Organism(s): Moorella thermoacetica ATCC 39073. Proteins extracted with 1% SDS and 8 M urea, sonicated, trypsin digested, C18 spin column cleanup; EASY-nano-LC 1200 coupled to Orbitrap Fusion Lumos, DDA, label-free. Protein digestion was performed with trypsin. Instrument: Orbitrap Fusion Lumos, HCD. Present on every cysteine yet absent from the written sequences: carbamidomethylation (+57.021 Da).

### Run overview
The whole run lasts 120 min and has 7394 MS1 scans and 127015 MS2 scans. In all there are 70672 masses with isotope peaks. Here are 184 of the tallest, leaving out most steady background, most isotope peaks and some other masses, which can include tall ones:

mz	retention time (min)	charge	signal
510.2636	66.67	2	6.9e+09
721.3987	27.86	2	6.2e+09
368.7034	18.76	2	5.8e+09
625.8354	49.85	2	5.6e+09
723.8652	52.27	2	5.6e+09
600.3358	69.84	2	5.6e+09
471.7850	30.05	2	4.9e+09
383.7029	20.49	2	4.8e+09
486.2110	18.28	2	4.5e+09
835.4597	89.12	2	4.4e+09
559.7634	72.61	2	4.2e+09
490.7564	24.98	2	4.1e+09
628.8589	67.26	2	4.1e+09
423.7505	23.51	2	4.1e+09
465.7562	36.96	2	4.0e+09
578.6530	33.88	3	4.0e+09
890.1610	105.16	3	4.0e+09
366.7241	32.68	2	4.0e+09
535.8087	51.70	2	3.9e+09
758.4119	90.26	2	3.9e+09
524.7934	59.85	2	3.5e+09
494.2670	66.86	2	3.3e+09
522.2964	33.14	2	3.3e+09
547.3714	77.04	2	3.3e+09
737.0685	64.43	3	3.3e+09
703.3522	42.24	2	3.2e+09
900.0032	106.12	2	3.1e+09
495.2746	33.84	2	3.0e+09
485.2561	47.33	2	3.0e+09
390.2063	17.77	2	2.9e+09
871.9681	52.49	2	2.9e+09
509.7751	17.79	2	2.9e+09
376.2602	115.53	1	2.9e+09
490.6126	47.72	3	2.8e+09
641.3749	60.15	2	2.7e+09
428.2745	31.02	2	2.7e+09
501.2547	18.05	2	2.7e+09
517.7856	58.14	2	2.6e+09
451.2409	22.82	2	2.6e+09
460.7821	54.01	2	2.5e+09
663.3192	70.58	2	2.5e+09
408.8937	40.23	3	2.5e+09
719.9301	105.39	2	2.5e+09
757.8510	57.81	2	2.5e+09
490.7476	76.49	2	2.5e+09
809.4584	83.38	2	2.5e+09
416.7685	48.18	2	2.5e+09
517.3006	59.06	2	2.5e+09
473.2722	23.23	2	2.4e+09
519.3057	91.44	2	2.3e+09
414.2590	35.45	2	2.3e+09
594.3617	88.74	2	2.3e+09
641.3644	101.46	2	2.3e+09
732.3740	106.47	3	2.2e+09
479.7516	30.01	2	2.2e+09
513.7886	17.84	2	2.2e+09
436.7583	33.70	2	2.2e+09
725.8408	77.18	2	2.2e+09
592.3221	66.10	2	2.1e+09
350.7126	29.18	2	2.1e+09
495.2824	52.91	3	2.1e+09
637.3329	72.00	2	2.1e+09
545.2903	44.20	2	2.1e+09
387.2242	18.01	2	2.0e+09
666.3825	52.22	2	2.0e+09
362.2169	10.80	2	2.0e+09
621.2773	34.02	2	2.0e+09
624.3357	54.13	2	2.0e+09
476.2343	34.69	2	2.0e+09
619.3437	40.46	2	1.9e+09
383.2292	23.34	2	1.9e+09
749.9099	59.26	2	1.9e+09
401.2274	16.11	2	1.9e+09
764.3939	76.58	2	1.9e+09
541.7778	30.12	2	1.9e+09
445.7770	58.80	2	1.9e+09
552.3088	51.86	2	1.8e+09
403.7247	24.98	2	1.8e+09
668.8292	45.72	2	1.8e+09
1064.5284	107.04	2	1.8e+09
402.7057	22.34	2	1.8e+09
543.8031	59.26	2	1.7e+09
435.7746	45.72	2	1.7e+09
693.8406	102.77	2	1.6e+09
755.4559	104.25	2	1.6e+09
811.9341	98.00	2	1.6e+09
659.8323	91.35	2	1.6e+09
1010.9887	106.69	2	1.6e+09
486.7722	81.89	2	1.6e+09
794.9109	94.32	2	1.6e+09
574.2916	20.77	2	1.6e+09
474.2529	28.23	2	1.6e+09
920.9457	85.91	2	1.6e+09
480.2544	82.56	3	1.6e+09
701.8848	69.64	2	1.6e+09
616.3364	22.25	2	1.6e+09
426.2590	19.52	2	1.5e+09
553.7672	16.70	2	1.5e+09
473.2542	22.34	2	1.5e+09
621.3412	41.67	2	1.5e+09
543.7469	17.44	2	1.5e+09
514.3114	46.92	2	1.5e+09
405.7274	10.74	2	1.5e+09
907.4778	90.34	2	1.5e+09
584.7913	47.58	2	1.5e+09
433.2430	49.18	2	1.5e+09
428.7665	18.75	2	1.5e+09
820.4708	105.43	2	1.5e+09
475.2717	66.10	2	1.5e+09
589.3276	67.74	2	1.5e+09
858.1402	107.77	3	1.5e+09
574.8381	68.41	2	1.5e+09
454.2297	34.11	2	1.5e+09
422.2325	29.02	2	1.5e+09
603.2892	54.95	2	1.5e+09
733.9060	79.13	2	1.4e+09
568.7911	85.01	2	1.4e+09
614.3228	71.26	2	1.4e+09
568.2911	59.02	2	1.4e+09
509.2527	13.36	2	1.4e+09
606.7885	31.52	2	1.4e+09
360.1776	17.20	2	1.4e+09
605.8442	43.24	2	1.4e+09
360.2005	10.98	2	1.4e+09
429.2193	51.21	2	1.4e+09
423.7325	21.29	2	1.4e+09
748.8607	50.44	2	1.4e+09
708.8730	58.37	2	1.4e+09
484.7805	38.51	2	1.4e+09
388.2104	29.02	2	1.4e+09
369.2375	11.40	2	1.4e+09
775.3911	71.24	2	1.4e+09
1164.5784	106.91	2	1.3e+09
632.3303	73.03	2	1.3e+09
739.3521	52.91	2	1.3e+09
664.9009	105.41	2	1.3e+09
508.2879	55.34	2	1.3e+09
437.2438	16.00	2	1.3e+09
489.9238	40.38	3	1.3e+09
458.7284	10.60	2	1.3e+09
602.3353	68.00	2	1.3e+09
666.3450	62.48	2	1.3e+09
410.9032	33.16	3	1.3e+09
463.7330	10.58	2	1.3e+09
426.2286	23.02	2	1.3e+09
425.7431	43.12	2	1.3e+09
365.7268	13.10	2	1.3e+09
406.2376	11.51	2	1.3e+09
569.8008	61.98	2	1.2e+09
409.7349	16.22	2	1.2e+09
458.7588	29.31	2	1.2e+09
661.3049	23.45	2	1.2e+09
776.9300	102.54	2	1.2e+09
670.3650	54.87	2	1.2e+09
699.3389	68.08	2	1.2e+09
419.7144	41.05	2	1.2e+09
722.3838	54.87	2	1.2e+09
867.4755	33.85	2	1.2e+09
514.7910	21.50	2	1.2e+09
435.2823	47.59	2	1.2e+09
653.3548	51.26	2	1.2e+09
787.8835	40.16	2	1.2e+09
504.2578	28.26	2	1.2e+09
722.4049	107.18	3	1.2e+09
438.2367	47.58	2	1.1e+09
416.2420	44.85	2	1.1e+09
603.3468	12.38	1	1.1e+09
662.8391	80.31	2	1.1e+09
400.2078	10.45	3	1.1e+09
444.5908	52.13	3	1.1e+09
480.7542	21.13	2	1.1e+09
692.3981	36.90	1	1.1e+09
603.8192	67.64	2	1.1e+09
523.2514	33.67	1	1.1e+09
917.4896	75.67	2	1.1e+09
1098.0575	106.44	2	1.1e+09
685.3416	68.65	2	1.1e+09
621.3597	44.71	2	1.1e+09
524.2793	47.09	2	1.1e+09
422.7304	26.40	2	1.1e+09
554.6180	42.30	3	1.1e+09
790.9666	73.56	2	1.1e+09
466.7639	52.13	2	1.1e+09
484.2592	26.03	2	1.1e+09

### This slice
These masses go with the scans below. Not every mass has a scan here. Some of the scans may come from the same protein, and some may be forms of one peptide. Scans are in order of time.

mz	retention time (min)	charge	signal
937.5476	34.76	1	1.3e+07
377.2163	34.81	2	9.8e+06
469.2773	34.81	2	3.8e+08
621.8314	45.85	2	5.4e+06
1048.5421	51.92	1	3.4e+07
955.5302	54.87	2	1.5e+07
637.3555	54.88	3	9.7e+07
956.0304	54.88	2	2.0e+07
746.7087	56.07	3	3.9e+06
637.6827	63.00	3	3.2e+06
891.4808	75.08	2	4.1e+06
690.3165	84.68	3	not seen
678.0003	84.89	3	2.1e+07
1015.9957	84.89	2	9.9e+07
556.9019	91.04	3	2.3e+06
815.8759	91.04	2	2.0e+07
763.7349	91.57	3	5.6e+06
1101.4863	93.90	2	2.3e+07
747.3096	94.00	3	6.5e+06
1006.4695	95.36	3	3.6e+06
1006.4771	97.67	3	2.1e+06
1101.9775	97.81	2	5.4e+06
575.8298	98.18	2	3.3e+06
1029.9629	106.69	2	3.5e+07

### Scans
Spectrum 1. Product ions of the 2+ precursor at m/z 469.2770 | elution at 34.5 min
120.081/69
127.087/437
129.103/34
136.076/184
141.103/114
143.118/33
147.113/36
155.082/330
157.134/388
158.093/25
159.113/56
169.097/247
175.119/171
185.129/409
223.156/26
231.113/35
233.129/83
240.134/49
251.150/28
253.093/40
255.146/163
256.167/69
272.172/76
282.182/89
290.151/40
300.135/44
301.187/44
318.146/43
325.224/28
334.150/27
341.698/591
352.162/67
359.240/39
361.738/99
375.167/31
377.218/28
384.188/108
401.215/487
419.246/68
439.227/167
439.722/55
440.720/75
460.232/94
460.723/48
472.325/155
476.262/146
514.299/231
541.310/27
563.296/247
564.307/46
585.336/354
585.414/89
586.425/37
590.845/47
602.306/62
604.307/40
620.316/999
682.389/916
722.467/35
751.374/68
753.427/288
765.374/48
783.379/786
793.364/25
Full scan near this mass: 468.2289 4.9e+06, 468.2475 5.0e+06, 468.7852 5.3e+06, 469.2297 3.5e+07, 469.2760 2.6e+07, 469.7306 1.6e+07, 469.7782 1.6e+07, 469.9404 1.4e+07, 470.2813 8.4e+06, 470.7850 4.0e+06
What each peak is: 141.10 internal AP-CO, 157.13 a2, 158.09 y1-NH3, 169.10 internal AP, 175.12 y1, 185.13 b2, 240.13 internal APA, 256.17 b3, 282.18 internal LAP, 341.70 y6^2, 377.22 y7^2, 384.19 y3-NH3, 401.22 y3, 514.30 y4, 585.34 y5, 682.39 y6, 753.43 y7
Interpretation: ALAPAIPER
Match confidence: confident, 99%
Protein: 5-oxoprolinase (ATP-hydrolyzing) (Moth_1966, Q2RH25)
Likely also present: GPYGSGFPR, charge 2, m/z 469.23; its peaks: 155.08 b2, 272.17 y2, 318.15 b3, 375.17 b4, 476.26 y4, 563.30 y5, 620.32 y6, 783.38 y7

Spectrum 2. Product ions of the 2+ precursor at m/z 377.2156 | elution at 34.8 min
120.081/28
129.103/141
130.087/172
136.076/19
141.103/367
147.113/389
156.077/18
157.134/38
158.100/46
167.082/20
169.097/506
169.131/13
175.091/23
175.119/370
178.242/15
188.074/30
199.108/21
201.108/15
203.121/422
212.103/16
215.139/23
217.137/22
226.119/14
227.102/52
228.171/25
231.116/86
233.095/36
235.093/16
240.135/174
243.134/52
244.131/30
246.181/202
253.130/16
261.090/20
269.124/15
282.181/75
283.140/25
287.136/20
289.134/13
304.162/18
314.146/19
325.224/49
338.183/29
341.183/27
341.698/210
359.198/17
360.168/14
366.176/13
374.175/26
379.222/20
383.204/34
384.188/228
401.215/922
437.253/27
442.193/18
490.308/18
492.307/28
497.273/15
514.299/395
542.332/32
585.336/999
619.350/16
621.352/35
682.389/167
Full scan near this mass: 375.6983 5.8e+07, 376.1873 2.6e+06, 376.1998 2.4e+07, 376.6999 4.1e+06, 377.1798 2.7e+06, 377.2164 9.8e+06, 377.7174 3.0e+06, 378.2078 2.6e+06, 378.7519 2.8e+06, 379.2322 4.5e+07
Compared with scan 1, the neutral mass is about 184.12 Da lighter. The two peak together, so the shorter may have broken off the longer in the ion source. Recurring here: scan 1's y1, y3, y4, y5, y6 and y6^2.
What each peak is: 141.10 a2, 169.10 b2, 175.12 y1, 199.11 internal PE-CO, 227.10 internal PE, 240.14 b3, 282.18 internal PAI, 287.14 y2-NH3, 304.16 y2, 341.70 y6^2, 383.20 y3-H2O, 384.19 y3-NH3, 401.22 y3, 497.27 y4-NH3, 514.30 y4, 585.34 y5, 682.39 y6
Interpretation: APAIPER
Match confidence: confident, 99%
Protein: 5-oxoprolinase (ATP-hydrolyzing) (Moth_1966, Q2RH25)

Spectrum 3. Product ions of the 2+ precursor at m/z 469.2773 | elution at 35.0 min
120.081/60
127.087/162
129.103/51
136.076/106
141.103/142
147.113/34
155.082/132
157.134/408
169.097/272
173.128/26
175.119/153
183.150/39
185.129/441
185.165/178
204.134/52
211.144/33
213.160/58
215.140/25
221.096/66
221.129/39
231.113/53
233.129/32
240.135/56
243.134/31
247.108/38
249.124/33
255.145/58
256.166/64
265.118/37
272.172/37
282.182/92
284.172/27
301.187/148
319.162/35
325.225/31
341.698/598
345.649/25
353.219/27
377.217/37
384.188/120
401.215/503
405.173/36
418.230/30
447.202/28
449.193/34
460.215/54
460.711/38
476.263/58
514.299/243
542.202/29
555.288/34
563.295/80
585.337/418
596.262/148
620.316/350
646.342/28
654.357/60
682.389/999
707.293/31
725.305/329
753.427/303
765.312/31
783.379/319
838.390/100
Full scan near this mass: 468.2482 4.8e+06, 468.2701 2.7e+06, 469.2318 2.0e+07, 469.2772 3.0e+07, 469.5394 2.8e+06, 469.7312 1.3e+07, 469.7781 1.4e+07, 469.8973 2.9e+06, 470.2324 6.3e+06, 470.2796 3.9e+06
The same precursor as scan 1. Shared peaks include scan 1's y1, y3, y4, y5, y6, y6^2, y7 and y7^2.
What each peak is: 141.10 internal AP-CO, 157.13 a2, 169.10 internal AP, 175.12 y1, 183.15 internal IP-CO, 185.13 b2, 211.14 internal IP, 240.14 internal APA, 256.17 b3, 282.18 internal LAP, 325.23 a4, 341.70 y6^2, 353.22 b4, 377.22 y7^2, 384.19 y3-NH3, 401.22 y3, 514.30 y4, 585.34 y5, 682.39 y6, 753.43 y7
Interpretation: ALAPAIPER
Match confidence: confident, 99%
Protein: 5-oxoprolinase (ATP-hydrolyzing) (Moth_1966, Q2RH25)
Likely also present: GPYGSGFPR, charge 2, m/z 469.23; its peaks: 155.08 b2, 272.17 y2, 476.26 y4, 563.30 y5, 620.32 y6, 783.38 y7

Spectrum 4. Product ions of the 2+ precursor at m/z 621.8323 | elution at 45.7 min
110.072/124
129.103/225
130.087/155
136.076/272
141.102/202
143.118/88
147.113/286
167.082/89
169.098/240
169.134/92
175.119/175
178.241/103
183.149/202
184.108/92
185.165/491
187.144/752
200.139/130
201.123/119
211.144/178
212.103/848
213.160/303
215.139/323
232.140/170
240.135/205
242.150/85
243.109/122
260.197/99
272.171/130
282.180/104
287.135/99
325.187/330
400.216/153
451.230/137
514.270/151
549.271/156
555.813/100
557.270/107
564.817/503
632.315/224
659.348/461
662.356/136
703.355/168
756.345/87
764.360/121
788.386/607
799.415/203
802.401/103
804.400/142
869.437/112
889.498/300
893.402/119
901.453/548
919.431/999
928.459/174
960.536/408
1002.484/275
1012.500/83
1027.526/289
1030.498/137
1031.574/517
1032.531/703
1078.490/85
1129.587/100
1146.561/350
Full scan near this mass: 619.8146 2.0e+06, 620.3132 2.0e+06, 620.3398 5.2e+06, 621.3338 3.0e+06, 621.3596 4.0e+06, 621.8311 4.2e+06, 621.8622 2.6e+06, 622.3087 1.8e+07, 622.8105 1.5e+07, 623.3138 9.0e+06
What each peak is: 129.10 y1-H2O, 130.09 y1-NH3, 147.11 y1, 185.17 a2, 213.16 b2, 451.23 y10^2, 632.32 y7, 703.36 y8, 804.40 y9, 901.45 y10, 1030.50 y11
Interpretation: LVEPTAGGWGAGK
Match confidence: fairly confident, 90%
Protein: 5-oxoprolinase (ATP-hydrolyzing) (Moth_1966, Q2RH25)

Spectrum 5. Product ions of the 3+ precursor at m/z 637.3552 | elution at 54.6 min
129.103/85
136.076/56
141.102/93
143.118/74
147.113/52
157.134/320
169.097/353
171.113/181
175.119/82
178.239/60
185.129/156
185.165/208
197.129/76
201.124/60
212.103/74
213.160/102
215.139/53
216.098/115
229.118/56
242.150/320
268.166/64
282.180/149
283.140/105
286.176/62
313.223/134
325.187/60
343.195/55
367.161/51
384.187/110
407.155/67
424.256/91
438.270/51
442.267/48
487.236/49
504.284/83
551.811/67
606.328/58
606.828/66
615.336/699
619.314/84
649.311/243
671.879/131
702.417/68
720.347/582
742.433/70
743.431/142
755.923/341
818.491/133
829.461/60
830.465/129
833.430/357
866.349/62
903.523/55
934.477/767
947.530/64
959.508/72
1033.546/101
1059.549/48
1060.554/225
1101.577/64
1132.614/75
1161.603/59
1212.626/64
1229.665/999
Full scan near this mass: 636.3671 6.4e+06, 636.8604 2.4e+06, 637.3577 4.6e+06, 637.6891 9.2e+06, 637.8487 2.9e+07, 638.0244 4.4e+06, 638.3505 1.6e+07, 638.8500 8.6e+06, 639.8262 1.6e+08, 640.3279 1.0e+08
What each peak is: 129.10 y1-H2O, 147.11 y1, 157.13 a2, 185.13 b2, 268.17 b3-H2O, 282.18 internal PAI, 283.14 internal NPA, 286.18 b3, 384.19 internal TNPA, 606.33 y11-H2O^2, 606.83 y11-NH3^2, 615.34 y11^2, 671.88 y12^2, 755.92 y14^2, 818.49 y7, 947.53 y8, 1132.61 y10, 1229.67 y11
Interpretation: AITNPAIPANEGTFRPLK
Match confidence: confident, 99%
Protein: 5-oxoprolinase (ATP-hydrolyzing) (Moth_1966, Q2RH25)
Likely also present: LGAVTIATNMAGR, charge 2, m/z 637.85; its peaks: 171.11 b2, 175.12 y1, 242.15 b3, 442.27 b5, 649.31 y6, 720.35 y7, 833.43 y8, 934.48 y9, 1033.55 y10, 1161.60 y12

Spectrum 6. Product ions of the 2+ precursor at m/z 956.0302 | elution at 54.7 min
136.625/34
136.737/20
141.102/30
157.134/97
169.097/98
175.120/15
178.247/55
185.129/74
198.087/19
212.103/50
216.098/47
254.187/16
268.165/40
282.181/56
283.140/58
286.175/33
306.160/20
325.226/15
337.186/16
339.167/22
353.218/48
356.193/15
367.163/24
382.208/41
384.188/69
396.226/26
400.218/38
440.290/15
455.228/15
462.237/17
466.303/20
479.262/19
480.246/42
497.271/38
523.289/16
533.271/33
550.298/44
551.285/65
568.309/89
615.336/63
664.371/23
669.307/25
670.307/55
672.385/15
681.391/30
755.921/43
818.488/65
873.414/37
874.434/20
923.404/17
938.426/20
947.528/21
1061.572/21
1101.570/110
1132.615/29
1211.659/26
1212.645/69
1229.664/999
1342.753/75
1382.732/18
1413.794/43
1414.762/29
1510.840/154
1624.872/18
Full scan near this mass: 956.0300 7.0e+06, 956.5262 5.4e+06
What each peak is: 141.10 internal PA-CO, 157.13 a2, 169.10 internal PA, 185.13 b2, 198.09 internal TN-H2O, 212.10 internal NP, 216.10 internal TN, 268.17 b3-H2O, 282.18 internal PAI, 283.14 internal NPA, 286.18 b3, 353.22 internal AIPA, 382.21 b4-H2O, 384.19 internal TNPA, 396.23 internal NPAI, 400.22 b4, 479.26 b5-H2O, 480.25 b5-NH3, 497.27 b5, 550.30 b6-H2O, 551.29 b6-NH3, 568.31 b6, 615.34 y11^2, 664.37 b7-NH3, 681.39 b7, 755.92 y14^2, 818.49 y7, 947.53 y8, 1061.57 y9, 1132.62 y10, 1211.66 y11-H2O, 1212.65 y11-NH3, 1229.66 y11, 1342.75 y12, 1413.79 y13, 1510.84 y14, 1624.87 y15
Interpretation: AITNPAIPANEGTFRPLK selected as M+1
Match confidence: confident, 99%
Protein: 5-oxoprolinase (ATP-hydrolyzing) (Moth_1966, Q2RH25)

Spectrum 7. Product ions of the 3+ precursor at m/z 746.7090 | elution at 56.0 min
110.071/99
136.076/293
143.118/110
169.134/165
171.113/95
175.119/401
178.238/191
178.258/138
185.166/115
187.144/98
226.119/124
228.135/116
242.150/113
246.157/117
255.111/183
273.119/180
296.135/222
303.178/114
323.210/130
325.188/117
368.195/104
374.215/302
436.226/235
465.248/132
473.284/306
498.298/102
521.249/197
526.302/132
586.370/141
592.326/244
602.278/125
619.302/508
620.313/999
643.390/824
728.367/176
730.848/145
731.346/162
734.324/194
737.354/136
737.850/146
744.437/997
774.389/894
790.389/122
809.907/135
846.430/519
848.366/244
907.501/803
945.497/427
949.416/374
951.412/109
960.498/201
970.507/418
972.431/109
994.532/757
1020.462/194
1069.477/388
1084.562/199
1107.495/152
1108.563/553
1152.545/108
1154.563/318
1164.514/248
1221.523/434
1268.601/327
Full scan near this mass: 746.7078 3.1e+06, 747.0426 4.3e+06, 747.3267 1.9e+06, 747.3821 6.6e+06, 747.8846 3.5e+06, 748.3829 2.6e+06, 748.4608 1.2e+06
What each peak is: 110.07 immonium H, 136.08 immonium Y, 143.12 internal GL-CO, 171.11 internal GL, 175.12 y1, 226.12 internal PQ, 228.14 internal QV, 246.16 y2, 296.14 b3, 303.18 y3, 325.19 internal PQV, 368.20 internal GPVN, 374.22 y4, 436.23 b9^2, 465.25 internal PGPVN, 473.28 y5, 521.25 b5, 586.37 y6, 620.31 b6, 643.39 y7, 744.44 y8, 774.39 b8, 809.91 y16^2, 907.50 y9, 970.51 b10, 994.53 y10, 1084.56 b11, 1154.56 y11, 1268.60 y12
Interpretation: GTHPQVPGPVNCSYTGLVAGAR
Match confidence: confident, 99%
Protein: 5-oxoprolinase (ATP-hydrolyzing) (Moth_1966, Q2RH25)
Likely also present: GNTLYVASEEAAIR, charge 2, m/z 747.38; its peaks: 273.12 b3, 846.43 y8, 945.50 y9, 1108.56 y10

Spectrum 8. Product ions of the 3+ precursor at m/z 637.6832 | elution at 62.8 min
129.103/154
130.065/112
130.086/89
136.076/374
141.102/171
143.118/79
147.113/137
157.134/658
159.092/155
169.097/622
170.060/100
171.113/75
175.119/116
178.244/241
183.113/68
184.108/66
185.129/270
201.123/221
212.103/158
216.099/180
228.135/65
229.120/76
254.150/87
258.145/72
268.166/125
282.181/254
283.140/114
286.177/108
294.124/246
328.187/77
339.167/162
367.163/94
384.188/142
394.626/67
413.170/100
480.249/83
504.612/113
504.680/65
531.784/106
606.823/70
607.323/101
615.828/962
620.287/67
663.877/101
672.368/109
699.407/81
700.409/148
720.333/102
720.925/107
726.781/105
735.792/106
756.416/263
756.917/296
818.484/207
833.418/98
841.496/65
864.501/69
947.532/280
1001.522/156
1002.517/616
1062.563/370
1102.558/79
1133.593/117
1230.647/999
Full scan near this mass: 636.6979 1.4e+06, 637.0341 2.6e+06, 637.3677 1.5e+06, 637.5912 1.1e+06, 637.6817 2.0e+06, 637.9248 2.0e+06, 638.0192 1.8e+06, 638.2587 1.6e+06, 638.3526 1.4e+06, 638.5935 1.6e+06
Compared with scan 5, the neutral mass is about 0.98 Da heavier. Shared peaks include scan 5's b2, b3, y1, y7 and y8. Moved by the same mass, divided by the ion's charge: scan 5's y10 to 1133.59, y11 to 1230.65, y11^2 to 615.83, y12^2 to 672.37, y14^2 to 756.42.
What each peak is: 129.10 y1-H2O, 130.09 y1-NH3, 141.10 internal PA-CO, 147.11 y1, 157.13 a2, 169.10 internal PA, 184.11 internal NP-CO, 185.13 b2, 212.10 internal NP, 216.10 internal TN, 268.17 b3-H2O, 282.18 internal PAI, 283.14 internal NPA, 286.18 b3, 384.19 internal TNPA, 413.17 internal PAN(+0.98)E, 480.25 b5-NH3, 531.78 y9^2, 606.82 y11-H2O^2, 607.32 y11-H2O^2 M+1, 615.83 y11^2, 672.37 y12^2, 756.42 y14^2, 756.92 y14^2 M+1, 818.48 y7, 947.53 y8, 1062.56 y9, 1133.59 y10, 1230.65 y11
Interpretation: AITNPAIPAN(+0.98)EGTFRPLK
Match confidence: confident, 99%
Protein: 5-oxoprolinase (ATP-hydrolyzing) (Moth_1966, Q2RH25)

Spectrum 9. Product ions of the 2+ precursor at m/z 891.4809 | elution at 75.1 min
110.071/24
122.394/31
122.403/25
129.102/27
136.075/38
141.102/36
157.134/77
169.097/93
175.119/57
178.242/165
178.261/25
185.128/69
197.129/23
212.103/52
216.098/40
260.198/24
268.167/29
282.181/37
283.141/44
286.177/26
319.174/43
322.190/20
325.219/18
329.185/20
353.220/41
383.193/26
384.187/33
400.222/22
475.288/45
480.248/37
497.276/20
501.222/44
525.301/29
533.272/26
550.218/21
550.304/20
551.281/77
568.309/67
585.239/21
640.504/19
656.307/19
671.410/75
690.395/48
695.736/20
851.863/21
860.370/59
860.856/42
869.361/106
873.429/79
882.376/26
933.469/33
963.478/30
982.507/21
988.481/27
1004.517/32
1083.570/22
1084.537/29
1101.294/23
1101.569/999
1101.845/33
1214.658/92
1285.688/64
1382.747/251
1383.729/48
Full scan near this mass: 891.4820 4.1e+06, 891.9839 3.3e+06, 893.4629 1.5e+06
Compared with scan 5, the neutral mass is about 128.10 Da lighter. The peaks in common include that scan's b2 and b3. Moved by the same mass, divided by the ion's charge: scan 5's y7 to 690.40 (y6 here), y10 to 1004.52 (y9 here), y11 to 1101.57 (y10 here), y11^2 to 551.28 (y10^2 here).
What each peak is: 141.10 internal PA-CO, 157.13 a2, 169.10 internal PA, 185.13 b2, 212.10 internal NP, 216.10 internal TN, 268.17 b3-H2O, 282.18 internal PAI, 283.14 internal NPA, 286.18 b3, 329.19 internal ITN, 353.22 internal AIPA, 383.19 b4-NH3, 384.19 internal TNPA, 400.22 b4, 480.25 b5-NH3, 497.28 b5, 550.30 b6-H2O, 551.28 y10^2, 568.31 b6, 690.40 y6, 933.47 y8, 1004.52 y9, 1083.57 y10-H2O, 1084.54 y10-NH3, 1101.57 y10, 1214.66 y11, 1285.69 y12, 1382.75 y13
Interpretation: AITNPAIPANEGTFRPL
Match confidence: confident, 99%
Protein: 5-oxoprolinase (ATP-hydrolyzing) (Moth_1966, Q2RH25)

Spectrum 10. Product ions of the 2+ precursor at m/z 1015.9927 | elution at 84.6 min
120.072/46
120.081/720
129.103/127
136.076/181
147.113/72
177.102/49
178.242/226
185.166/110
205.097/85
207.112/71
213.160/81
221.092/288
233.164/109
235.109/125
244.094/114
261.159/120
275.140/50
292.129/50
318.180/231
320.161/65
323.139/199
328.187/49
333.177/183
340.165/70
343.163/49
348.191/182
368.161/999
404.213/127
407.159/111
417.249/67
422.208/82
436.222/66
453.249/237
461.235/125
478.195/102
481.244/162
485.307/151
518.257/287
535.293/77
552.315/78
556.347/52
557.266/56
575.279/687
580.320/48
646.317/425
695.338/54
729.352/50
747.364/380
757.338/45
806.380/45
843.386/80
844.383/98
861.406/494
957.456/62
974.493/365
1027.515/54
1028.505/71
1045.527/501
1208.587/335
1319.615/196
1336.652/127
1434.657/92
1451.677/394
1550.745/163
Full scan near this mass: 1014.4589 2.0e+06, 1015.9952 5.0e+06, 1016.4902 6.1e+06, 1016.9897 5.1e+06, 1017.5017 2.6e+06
What each peak is: 120.08 immonium F, 129.10 y1-H2O, 136.08 immonium Y, 147.11 y1, 177.10 internal GF-CO, 185.17 internal LV-CO, 205.10 internal GF, 207.11 internal YA-CO, 213.16 internal LV, 221.09 b2, 233.16 internal FL-CO, 235.11 internal YA, 244.09 internal DQ, 261.16 internal FL, 292.13 internal QY, 318.18 internal GFL, 328.19 internal LVD, 333.18 y3, 340.17 a3, 343.16 internal VDQ, 348.19 internal YAL, 368.16 b3, 404.21 y4, 407.16 internal DQY, 417.25 internal GFLV, 453.25 a4, 461.24 y5, 478.20 internal DQYA, 481.24 b4, 518.26 y6, 557.27 y7-H2O, 575.28 y7, 646.32 y8, 695.34 b6, 729.35 y9-H2O, 747.36 y9, 806.38 b7-NH3, 844.38 y10-NH3, 861.41 y10, 957.46 y11-NH3, 974.49 y11, 1027.52 y12-H2O, 1028.51 y12-NH3, 1045.53 y12, 1208.59 y13, 1319.62 y14-NH3, 1336.65 y14, 1434.66 y15-NH3, 1451.68 y15, 1550.75 y16
Interpretation: YGFLVDQYALNTAGGGAGEK
Match confidence: confident, 99%
Protein: 5-oxoprolinase (ATP-hydrolyzing) (Moth_1966, Q2RH25)

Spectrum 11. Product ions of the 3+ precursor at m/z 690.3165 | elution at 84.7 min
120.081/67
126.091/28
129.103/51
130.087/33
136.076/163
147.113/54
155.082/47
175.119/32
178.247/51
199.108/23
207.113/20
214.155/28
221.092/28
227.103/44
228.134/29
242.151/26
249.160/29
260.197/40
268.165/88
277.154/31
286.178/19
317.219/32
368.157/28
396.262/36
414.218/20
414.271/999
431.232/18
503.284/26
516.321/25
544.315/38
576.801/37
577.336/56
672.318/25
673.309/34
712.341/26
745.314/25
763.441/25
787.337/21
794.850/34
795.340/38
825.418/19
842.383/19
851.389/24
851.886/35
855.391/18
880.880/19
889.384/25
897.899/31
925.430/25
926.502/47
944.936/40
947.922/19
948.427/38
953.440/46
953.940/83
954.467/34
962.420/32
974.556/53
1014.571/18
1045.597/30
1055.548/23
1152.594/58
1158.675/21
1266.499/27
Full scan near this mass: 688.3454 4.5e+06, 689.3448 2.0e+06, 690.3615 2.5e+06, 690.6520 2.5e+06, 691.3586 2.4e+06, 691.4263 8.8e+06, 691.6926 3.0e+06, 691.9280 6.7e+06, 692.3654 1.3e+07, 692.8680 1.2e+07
What each peak is: 120.08 immonium F, 129.10 y1-H2O, 130.09 y1-NH3, 136.08 immonium Y, 147.11 y1, 221.09 b2, 368.16 b3, 745.31 y15^2, 794.85 y16^2, 842.38 y17-H2O^2, 851.39 y17^2, 851.89 y17^2 M+1, 944.94 y19-NH3^2, 953.44 y19^2, 953.94 y19^2 M+1
Interpretation: YGFLVDQYALNTAGGGAGEK with a calcium ion in place of two protons (+37.947 Da) (unlocalised)
Match confidence: tentative, 40%
Protein: 5-oxoprolinase (ATP-hydrolyzing) (Moth_1966, Q2RH25), if the peptide is right

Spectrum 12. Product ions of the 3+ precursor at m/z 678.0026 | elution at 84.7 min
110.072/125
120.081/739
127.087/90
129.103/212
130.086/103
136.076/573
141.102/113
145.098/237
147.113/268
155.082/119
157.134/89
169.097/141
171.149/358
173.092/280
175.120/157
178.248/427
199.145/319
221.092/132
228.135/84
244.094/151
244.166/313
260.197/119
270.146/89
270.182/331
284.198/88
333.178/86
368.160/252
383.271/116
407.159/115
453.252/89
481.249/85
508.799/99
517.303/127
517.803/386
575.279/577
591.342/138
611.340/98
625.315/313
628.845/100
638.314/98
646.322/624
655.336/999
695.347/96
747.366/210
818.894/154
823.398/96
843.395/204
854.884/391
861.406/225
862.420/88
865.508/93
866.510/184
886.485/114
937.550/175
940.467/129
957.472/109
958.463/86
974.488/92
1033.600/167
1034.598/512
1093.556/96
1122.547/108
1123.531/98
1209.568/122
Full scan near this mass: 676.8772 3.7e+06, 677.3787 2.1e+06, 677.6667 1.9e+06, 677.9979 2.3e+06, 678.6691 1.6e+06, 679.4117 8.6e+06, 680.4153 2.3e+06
What each peak is: 120.08 immonium F, 129.10 y1-H2O, 130.09 y1-NH3, 136.08 immonium Y, 147.11 y1, 221.09 b2, 333.18 y3, 368.16 b3, 407.16 internal DQY, 453.25 a4, 481.25 b4, 575.28 y7, 646.32 y8, 695.35 b6, 747.37 y9, 823.40 b7, 843.40 y10-H2O, 861.41 y10, 957.47 y11-NH3, 974.49 y11
Interpretation: YGFLVDQYALNTAGGGAGEK selected as M+1
Match confidence: confident, 99%
Protein: 5-oxoprolinase (ATP-hydrolyzing) (Moth_1966, Q2RH25)

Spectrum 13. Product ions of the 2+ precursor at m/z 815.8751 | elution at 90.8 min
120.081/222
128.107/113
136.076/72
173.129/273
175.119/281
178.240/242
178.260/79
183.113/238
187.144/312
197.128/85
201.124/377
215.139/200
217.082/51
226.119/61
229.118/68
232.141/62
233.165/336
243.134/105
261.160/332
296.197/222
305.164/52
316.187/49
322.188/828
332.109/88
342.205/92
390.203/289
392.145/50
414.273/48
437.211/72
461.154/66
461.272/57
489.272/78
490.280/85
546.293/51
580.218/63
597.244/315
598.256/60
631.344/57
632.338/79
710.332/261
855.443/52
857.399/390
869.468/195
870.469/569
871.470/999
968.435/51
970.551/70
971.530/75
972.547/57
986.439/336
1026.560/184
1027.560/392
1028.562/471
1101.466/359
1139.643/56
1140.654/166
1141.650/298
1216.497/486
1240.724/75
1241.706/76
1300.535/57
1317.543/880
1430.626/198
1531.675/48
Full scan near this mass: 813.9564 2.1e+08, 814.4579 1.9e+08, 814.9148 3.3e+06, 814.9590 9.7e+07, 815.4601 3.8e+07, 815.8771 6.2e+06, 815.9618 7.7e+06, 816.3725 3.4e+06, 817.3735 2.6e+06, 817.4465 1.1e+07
What each peak is: 120.08 immonium F, 173.13 a2, 175.12 y1, 183.11 b2-H2O, 187.14 internal TI-CO, 197.13 internal TI-H2O, 201.12 b2, 215.14 internal TI, 217.08 internal TD, 233.17 internal FI-CO, 261.16 internal FI, 296.20 b3-H2O, 305.16 y2-NH3, 316.19 internal TIT, 322.19 y2, 332.11 internal TDD, 390.20 internal EFI, 392.15 internal DEF, 437.21 y3, 461.15 internal TDDE, 580.22 y4-NH3, 597.24 y4, 710.33 y5, 857.40 y6, 968.44 y7-H2O, 986.44 y7, 1101.47 y8, 1216.50 y9, 1317.54 y10, 1430.63 y11, 1531.68 y12
Interpretation: VTITDDEFICDFR
Match confidence: confident, 99%
Protein: 5-oxoprolinase (ATP-hydrolyzing) (Moth_1966, Q2RH25)

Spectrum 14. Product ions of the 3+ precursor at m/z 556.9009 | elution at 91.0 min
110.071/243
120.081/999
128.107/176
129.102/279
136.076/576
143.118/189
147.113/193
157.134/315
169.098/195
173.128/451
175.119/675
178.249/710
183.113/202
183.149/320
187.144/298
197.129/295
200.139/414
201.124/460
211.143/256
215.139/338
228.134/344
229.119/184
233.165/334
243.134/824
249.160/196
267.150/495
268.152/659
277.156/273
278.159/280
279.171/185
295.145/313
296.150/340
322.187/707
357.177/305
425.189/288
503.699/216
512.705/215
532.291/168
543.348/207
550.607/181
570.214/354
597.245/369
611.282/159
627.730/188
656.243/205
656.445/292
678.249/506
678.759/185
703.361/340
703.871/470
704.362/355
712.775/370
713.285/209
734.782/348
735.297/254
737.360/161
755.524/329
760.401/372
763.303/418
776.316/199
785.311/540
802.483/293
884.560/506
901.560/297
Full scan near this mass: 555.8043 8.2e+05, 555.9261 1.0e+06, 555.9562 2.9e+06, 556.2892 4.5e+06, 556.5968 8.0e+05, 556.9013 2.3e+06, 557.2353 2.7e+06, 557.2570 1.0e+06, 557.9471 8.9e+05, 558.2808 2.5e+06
Relative to scan 13, this peptide measures about 37.95 Da heavier. Shared peaks include that scan's b2, y1, y2 and y4.
What each peak is: 120.08 immonium F, 173.13 a2, 175.12 y1, 183.11 b2-H2O, 201.12 b2, 322.19 y2, 503.70 y7-H2O^2, 512.71 y7^2, 570.21 y8^2, 597.25 y4, 627.73 y9^2, 678.25 y10^2, 734.78 y11^2, 776.32 y12-H2O^2, 785.31 y12^2
Interpretation: VTITDDEFICDFR + a calcium ion in place of two protons (+37.947 Da) (site open)
Match confidence: fairly confident, 90%
Protein: 5-oxoprolinase (ATP-hydrolyzing) (Moth_1966, Q2RH25)

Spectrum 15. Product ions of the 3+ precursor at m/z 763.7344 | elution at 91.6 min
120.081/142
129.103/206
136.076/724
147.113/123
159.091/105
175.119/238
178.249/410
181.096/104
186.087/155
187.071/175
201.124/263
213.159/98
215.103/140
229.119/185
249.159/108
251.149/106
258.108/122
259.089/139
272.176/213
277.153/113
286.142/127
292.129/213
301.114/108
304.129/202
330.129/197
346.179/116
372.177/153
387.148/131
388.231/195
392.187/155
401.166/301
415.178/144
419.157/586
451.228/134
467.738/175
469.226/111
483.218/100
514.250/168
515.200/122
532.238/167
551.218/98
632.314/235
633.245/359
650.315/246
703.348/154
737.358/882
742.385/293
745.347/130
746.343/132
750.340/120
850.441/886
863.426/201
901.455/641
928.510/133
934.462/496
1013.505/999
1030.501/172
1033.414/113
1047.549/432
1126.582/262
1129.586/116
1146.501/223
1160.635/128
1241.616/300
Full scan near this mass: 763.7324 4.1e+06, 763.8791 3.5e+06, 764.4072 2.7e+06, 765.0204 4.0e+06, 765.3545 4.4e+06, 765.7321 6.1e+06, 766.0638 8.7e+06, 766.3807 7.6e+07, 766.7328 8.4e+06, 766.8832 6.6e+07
Relative to scan 4, the neutral mass is about 1046.53 Da heavier. The peaks in common include that scan's y1, y7, y8, y10, y10^2 and y11.
What each peak is: 129.10 y1-H2O, 147.11 y1, 159.09 immonium W, 186.09 internal AGG, 251.15 b2, 451.23 y10^2, 467.74 b9^2, 632.31 y7, 703.35 y8, 750.34 b7, 863.43 b8, 901.46 y10, 934.46 b9, 1030.50 y11, 1047.55 b10, 1160.64 b11
Interpretation: IHPDTGELALLVEPTAGGWGAGK
Match confidence: confident, 99%
Protein: 5-oxoprolinase (ATP-hydrolyzing) (Moth_1966, Q2RH25)

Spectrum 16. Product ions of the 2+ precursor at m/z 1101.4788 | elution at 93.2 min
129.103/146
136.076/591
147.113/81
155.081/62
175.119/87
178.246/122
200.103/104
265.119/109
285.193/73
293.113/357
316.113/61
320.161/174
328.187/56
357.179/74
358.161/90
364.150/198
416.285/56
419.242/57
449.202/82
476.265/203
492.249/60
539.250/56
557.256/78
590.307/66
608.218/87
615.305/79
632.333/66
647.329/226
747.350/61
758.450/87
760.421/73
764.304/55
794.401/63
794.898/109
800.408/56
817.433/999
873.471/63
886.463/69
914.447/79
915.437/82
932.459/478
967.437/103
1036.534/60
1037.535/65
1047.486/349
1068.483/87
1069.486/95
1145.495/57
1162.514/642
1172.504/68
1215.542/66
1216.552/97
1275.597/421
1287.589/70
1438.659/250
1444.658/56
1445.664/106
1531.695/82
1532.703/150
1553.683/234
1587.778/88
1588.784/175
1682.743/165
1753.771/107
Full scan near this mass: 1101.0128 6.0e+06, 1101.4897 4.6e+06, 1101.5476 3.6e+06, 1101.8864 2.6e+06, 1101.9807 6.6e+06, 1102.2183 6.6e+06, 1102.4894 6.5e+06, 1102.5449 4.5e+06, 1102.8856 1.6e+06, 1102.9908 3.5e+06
What each peak is: 129.10 a2, 136.08 immonium Y, 155.08 internal GP, 175.12 y1, 265.12 internal YE-CO, 293.11 internal YE, 316.11 internal AED, 320.16 b3, 364.15 internal YEA, 419.24 y3, 449.20 b4, 476.27 y4, 590.31 y5, 647.33 y6, 760.42 y7, 764.30 b7, 800.41 y8-NH3, 817.43 y8, 914.45 y9-H2O, 915.44 y9-NH3, 932.46 y9, 1047.49 y10, 1145.50 y11-NH3, 1162.51 y11, 1275.60 y12, 1438.66 y13, 1553.68 y14, 1682.74 y15, 1753.77 y16
Interpretation: GVYEAEDYIDDDGLGNGPFR
Match confidence: fairly confident, 90%
Protein: 5-oxoprolinase (ATP-hydrolyzing) (Moth_1966, Q2RH25)
Likely also present: IVDAGGTPGPNWYDGAVDGLVK, charge 2, m/z 1101.05; its peaks: 147.11 y1, 328.19 b3, 416.29 y4, 873.47 y9, 1036.53 y10, 1587.78 y15

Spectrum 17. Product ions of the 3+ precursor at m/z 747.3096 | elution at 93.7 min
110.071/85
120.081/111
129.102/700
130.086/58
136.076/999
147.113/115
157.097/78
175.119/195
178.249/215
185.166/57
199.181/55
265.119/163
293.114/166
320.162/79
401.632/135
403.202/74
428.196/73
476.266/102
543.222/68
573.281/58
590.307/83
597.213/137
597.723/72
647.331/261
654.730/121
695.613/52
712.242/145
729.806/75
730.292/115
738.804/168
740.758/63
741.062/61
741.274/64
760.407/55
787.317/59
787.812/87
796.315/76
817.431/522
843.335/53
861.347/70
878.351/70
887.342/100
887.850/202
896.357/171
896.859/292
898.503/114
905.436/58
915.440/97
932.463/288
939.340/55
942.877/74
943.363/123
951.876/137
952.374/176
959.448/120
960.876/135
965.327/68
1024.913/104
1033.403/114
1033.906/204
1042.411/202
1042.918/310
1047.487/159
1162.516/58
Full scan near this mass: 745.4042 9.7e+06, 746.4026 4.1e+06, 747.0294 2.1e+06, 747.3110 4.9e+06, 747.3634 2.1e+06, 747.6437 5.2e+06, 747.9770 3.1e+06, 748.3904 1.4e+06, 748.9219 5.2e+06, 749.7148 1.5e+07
Compared with scan 16, the neutral mass is about 37.96 Da heavier. The peaks in common include scan 16's y4, y5, y6, y7, y8, y9, y10 and y11.
What each peak is: 120.08 immonium F, 129.10 a2, 136.08 immonium Y, 157.10 b2, 175.12 y1, 265.12 internal YE-CO, 293.11 internal YE, 320.16 b3, 476.27 y4, 573.28 y5-NH3, 590.31 y5, 647.33 y6, 760.41 y7, 787.32 y14-H2O^2, 787.81 y14-NH3^2, 796.32 y14^2, 817.43 y8, 887.34 y16-H2O^2, 887.85 y16-NH3^2, 896.36 y16^2, 896.86 y16^2 M+1, 915.44 y9-NH3, 932.46 y9, 951.88 y17-H2O^2, 952.37 y17-NH3^2, 960.88 y17^2, 965.33 b8, 1033.40 y18-H2O^2, 1033.91 y18-NH3^2, 1042.41 y18^2, 1042.92 y18^2 M+1, 1047.49 y10, 1162.52 y11
Interpretation: GVYEAEDYIDDDGLGNGPFR with a calcium ion in place of two protons (+37.947 Da); the site is not settled
Match confidence: fairly confident, 90%
Protein: 5-oxoprolinase (ATP-hydrolyzing) (Moth_1966, Q2RH25)

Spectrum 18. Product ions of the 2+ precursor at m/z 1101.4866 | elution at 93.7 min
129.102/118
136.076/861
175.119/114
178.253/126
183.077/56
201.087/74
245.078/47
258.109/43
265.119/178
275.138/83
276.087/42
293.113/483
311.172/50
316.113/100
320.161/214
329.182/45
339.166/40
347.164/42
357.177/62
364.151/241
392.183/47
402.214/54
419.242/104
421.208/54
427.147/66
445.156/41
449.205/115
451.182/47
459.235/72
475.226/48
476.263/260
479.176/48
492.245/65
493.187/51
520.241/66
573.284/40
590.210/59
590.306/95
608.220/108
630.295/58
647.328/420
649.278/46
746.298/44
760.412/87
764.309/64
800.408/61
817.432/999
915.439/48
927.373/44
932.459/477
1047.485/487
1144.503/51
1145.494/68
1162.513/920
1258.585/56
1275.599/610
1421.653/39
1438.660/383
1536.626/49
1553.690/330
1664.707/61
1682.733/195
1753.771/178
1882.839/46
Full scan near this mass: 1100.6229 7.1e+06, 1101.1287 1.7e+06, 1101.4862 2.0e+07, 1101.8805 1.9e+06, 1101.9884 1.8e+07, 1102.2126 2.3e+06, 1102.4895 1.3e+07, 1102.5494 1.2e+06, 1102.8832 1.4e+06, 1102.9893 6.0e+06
The same precursor as scan 16. Recurring here: that scan's y9, y10, y11, y12, y13, y14, y15 and y16.
What each peak is: 129.10 a2, 136.08 immonium Y, 175.12 y1, 183.08 internal EA-H2O, 201.09 internal EA, 245.08 internal ED, 265.12 internal YE-CO, 293.11 internal YE, 316.11 internal AED, 320.16 b3, 364.15 internal YEA, 392.18 internal VYE, 402.21 y3-NH3, 419.24 y3, 421.21 a4, 445.16 internal EAED, 449.21 b4, 459.24 y4-NH3, 476.26 y4, 479.18 internal AEDY, 492.25 a5, 520.24 b5, 573.28 y5-NH3, 590.31 y5, 630.30 y6-NH3, 647.33 y6, 649.28 b6, 746.30 b7-H2O, 760.41 y7, 764.31 b7, 800.41 y8-NH3, 817.43 y8, 915.44 y9-NH3, 927.37 b8, 932.46 y9, 1047.49 y10, 1144.50 y11-H2O, 1145.49 y11-NH3, 1162.51 y11, 1275.60 y12, 1438.66 y13, 1553.69 y14, 1664.71 y15-H2O, 1682.73 y15, 1753.77 y16
Interpretation: GVYEAEDYIDDDGLGNGPFR
Match confidence: confident, 99%
Protein: 5-oxoprolinase (ATP-hydrolyzing) (Moth_1966, Q2RH25)

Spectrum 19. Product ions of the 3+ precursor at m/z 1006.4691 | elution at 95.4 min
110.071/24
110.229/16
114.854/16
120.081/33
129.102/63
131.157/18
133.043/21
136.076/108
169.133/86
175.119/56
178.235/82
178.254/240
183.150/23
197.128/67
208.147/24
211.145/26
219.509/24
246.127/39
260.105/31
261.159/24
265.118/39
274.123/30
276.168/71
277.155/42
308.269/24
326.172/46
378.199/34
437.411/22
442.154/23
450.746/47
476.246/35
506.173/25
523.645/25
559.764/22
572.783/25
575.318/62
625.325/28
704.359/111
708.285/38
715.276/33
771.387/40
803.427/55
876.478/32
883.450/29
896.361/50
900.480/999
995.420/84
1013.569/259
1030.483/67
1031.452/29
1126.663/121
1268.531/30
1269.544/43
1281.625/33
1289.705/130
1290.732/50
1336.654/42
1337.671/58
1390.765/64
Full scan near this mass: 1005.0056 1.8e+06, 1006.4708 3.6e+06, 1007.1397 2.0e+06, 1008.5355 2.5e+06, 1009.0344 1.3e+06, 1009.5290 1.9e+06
What each peak is: 133.04 immonium C(cam), 136.08 immonium Y, 169.13 internal PV-CO, 175.12 y1, 183.15 internal IP-CO, 197.13 internal PV, 211.15 internal IP, 246.13 internal CI-CO, 260.11 internal VC, 265.12 internal TY, 274.12 internal CI, 276.17 y2, 277.16 internal YI, 326.17 internal PVE, 450.75 y8^2, 476.25 y4, 575.32 y5, 625.33 internal PVEVAE, 704.36 y6, 708.29 b6, 803.43 y7, 883.45 y8-NH3, 896.36 b8, 900.48 y8, 995.42 b9, 1013.57 y9, 1126.66 y10, 1268.53 b11, 1269.54 b11 M+1, 1289.71 y11, 1390.77 y12
Interpretation: YKDGEN(+0.98)GMVCIGDGETYIIPVEVAETR selected as M+1
Match confidence: fairly confident, 90%
Protein: 5-oxoprolinase (ATP-hydrolyzing) (Moth_1966, Q2RH25)

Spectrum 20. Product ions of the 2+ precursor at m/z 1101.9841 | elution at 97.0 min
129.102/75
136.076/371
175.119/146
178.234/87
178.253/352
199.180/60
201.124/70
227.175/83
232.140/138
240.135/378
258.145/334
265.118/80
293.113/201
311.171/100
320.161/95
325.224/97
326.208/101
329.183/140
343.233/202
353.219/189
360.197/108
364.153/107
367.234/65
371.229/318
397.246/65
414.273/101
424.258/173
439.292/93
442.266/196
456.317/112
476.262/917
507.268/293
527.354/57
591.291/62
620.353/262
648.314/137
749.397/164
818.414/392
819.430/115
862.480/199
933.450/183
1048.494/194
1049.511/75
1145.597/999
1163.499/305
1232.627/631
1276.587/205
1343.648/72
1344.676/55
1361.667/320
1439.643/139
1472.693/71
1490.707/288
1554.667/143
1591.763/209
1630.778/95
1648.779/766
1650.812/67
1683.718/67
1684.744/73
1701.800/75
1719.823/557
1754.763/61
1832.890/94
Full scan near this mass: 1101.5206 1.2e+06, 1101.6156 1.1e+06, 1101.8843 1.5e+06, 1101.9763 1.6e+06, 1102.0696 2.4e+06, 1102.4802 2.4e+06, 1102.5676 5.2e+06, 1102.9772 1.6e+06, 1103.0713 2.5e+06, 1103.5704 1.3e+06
Against scan 18, the neutral mass is about 0.99 Da heavier. Shared peaks include scan 18's b3, y1 and y4. Moved by the same mass: that scan's y5 to 591.29, y6 to 648.31, y8 to 818.41, y9 to 933.45, y11 to 1163.50.
What each peak is: 129.10 a2, 136.08 immonium Y, 175.12 y1, 320.16 b3, 364.15 internal YEA, 476.26 y4, 591.29 y5, 648.31 y6, 818.41 y8, 933.45 y9, 1163.50 y11, 1276.59 y12, 1439.64 y13, 1554.67 y14, 1683.72 y15, 1754.76 y16
Interpretation: GVYEAEDYIDDDGLGN(+0.98)GPFR
Match confidence: confident, 99%
Protein: 5-oxoprolinase (ATP-hydrolyzing) (Moth_1966, Q2RH25)

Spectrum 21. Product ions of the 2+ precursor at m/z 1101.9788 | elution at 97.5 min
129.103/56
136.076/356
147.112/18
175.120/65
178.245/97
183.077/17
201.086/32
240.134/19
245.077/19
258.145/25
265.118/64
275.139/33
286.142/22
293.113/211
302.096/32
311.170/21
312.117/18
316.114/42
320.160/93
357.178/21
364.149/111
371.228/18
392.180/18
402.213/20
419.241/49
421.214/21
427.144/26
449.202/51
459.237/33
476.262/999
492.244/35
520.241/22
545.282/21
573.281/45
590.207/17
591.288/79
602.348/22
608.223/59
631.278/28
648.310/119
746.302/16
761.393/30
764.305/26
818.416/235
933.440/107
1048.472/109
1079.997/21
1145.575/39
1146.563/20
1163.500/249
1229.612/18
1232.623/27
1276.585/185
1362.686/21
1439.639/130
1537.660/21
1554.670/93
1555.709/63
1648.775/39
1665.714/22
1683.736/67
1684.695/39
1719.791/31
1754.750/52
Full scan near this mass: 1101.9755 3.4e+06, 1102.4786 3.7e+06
Same precursor as scan 20. The peaks in common include that scan's y6, y8, y9, y11, y12, y13, y14 and y16.
What each peak is: 129.10 a2, 136.08 immonium Y, 175.12 y1, 183.08 internal EA-H2O, 201.09 internal EA, 245.08 internal ED, 265.12 internal YE-CO, 286.14 internal DGL, 293.11 internal YE, 316.11 internal AED, 320.16 b3, 364.15 internal YEA, 392.18 internal VYE, 402.21 y3-NH3, 419.24 y3, 449.20 b4, 459.24 y4-NH3, 476.26 y4, 492.24 a5, 520.24 b5, 591.29 y5, 631.28 b6-H2O, 648.31 y6, 746.30 b7-H2O, 761.39 y7, 764.31 b7, 818.42 y8, 933.44 y9, 1048.47 y10, 1163.50 y11, 1276.59 y12, 1439.64 y13, 1554.67 y14, 1665.71 y15-H2O, 1754.75 y16
Interpretation: GVYEAEDYIDDDGLGN(+0.98)GPFR
Match confidence: confident, 99%
Protein: 5-oxoprolinase (ATP-hydrolyzing) (Moth_1966, Q2RH25)

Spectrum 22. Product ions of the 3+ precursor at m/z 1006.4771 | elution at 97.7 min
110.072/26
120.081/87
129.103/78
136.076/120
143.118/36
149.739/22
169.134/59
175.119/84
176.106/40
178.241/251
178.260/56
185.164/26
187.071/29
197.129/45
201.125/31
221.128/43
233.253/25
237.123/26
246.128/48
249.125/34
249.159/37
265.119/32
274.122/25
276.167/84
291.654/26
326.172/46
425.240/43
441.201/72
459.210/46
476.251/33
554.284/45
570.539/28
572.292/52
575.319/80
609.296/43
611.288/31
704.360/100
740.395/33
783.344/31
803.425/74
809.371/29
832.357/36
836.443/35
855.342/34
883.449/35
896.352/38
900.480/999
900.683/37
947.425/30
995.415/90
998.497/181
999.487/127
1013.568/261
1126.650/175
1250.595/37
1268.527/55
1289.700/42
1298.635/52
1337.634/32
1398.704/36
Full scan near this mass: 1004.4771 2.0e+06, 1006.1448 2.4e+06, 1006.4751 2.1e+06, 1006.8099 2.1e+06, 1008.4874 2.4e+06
What each peak is: 136.08 immonium Y, 169.13 internal PV-CO, 175.12 y1, 187.07 internal GE, 197.13 internal PV, 237.12 internal TY-CO, 246.13 internal CI-CO, 265.12 internal TY, 274.12 internal CI, 276.17 y2, 326.17 internal PVE, 425.24 internal PVEV, 476.25 y4, 575.32 y5, 704.36 y6, 803.43 y7, 855.34 b16-H2O^2, 883.45 y8-NH3, 896.35 b8, 900.48 y8, 995.42 b9, 1013.57 y9, 1126.65 y10, 1268.53 b11, 1289.70 y11
Interpretation: YKDGEN(+0.98)GMVCIGDGETYIIPVEVAETR selected as M+1
Match confidence: fairly confident, 90%
Protein: 5-oxoprolinase (ATP-hydrolyzing) (Moth_1966, Q2RH25)

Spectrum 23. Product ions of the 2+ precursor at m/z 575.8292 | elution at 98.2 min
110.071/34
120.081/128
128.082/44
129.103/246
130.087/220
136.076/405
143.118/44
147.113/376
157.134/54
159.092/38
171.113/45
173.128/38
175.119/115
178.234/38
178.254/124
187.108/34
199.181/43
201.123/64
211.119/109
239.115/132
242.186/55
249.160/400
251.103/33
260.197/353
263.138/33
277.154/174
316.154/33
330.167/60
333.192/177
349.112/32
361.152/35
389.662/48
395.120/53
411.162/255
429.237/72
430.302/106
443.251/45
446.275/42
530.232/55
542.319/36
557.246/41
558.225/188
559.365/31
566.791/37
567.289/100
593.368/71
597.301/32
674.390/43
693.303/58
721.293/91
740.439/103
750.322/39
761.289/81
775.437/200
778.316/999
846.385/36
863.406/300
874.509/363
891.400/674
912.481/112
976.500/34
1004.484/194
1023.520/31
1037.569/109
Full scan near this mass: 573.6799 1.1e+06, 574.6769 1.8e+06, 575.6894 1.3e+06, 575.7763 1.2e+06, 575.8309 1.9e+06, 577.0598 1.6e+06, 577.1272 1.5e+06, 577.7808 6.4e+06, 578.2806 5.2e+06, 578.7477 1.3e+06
What each peak is: 129.10 y1-H2O, 130.09 y1-NH3, 136.08 immonium Y, 147.11 y1, 159.09 immonium W, 249.16 a2, 277.15 b2, 316.15 internal VTD, 330.17 internal TDL, 333.19 y2, 429.24 y7-NH3^2, 443.25 internal TDLI, 446.28 y3, 559.37 y4, 674.39 y5, 775.44 y6, 874.51 y7, 1037.57 y8
Interpretation: LYVTDLIWK
Match confidence: confident, 99%
Protein: 5-oxoprolinase (ATP-hydrolyzing) (Moth_1966, Q2RH25)

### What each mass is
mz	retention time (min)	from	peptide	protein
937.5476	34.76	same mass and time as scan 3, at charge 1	ALAPAIPER	5-oxoprolinase (ATP-hydrolyzing) (Q2RH25)
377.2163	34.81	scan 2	APAIPER	5-oxoprolinase (ATP-hydrolyzing) (Q2RH25)
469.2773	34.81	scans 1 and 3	ALAPAIPER	5-oxoprolinase (ATP-hydrolyzing) (Q2RH25)
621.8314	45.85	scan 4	LVEPTAGGWGAGK	5-oxoprolinase (ATP-hydrolyzing) (Q2RH25)
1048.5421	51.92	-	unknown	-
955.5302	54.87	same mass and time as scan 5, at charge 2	AITNPAIPANEGTFRPLK	5-oxoprolinase (ATP-hydrolyzing) (Q2RH25)
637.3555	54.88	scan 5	AITNPAIPANEGTFRPLK	5-oxoprolinase (ATP-hydrolyzing) (Q2RH25)
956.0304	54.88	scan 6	AITNPAIPANEGTFRPLK selected as M+1	5-oxoprolinase (ATP-hydrolyzing) (Q2RH25)
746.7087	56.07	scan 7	GTHPQVPGPVNCSYTGLVAGAR	5-oxoprolinase (ATP-hydrolyzing) (Q2RH25)
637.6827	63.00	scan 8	AITNPAIPAN(+0.98)EGTFRPLK	5-oxoprolinase (ATP-hydrolyzing) (Q2RH25)
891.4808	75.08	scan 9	AITNPAIPANEGTFRPL	5-oxoprolinase (ATP-hydrolyzing) (Q2RH25)
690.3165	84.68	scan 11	YGFLVDQYALNTAGGGAGEK with a calcium ion in place of two protons (+37.947 Da) (unlocalised) (only a guess)	5-oxoprolinase (ATP-hydrolyzing) (Q2RH25), if the peptide is right
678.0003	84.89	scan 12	YGFLVDQYALNTAGGGAGEK selected as M+1	5-oxoprolinase (ATP-hydrolyzing) (Q2RH25)
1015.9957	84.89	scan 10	YGFLVDQYALNTAGGGAGEK	5-oxoprolinase (ATP-hydrolyzing) (Q2RH25)
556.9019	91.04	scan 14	VTITDDEFICDFR plus a calcium ion in place of two protons (+37.947 Da), site not determined	5-oxoprolinase (ATP-hydrolyzing) (Q2RH25)
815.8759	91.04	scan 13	VTITDDEFICDFR	5-oxoprolinase (ATP-hydrolyzing) (Q2RH25)
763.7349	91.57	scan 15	IHPDTGELALLVEPTAGGWGAGK	5-oxoprolinase (ATP-hydrolyzing) (Q2RH25)
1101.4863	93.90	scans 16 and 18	GVYEAEDYIDDDGLGNGPFR	5-oxoprolinase (ATP-hydrolyzing) (Q2RH25)
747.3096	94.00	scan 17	GVYEAEDYIDDDGLGNGPFR + a calcium ion in place of two protons (+37.947 Da) (site open)	5-oxoprolinase (ATP-hydrolyzing) (Q2RH25)
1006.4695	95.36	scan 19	YKDGEN(+0.98)GMVCIGDGETYIIPVEVAETR selected as M+1	5-oxoprolinase (ATP-hydrolyzing) (Q2RH25)
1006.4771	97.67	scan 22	YKDGEN(+0.98)GMVCIGDGETYIIPVEVAETR selected as M+1	5-oxoprolinase (ATP-hydrolyzing) (Q2RH25)
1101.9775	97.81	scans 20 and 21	GVYEAEDYIDDDGLGN(+0.98)GPFR	5-oxoprolinase (ATP-hydrolyzing) (Q2RH25)
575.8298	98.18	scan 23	LYVTDLIWK	5-oxoprolinase (ATP-hydrolyzing) (Q2RH25)
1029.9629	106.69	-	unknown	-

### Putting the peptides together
- Scans 1, 2, 3, 4, 5, 6, 7, 8, 9, 10, 12, 13, 14, 15, 16, 17, 18, 19, 20, 21, 22 and 23: 12 peptides of 5-oxoprolinase (ATP-hydrolyzing) (Moth_1966, Q2RH25). These scans cover residues 246-265, 270-304, 309-326, 351-368 and 385-454 of its 589 residues. Scan 11 may belong here too.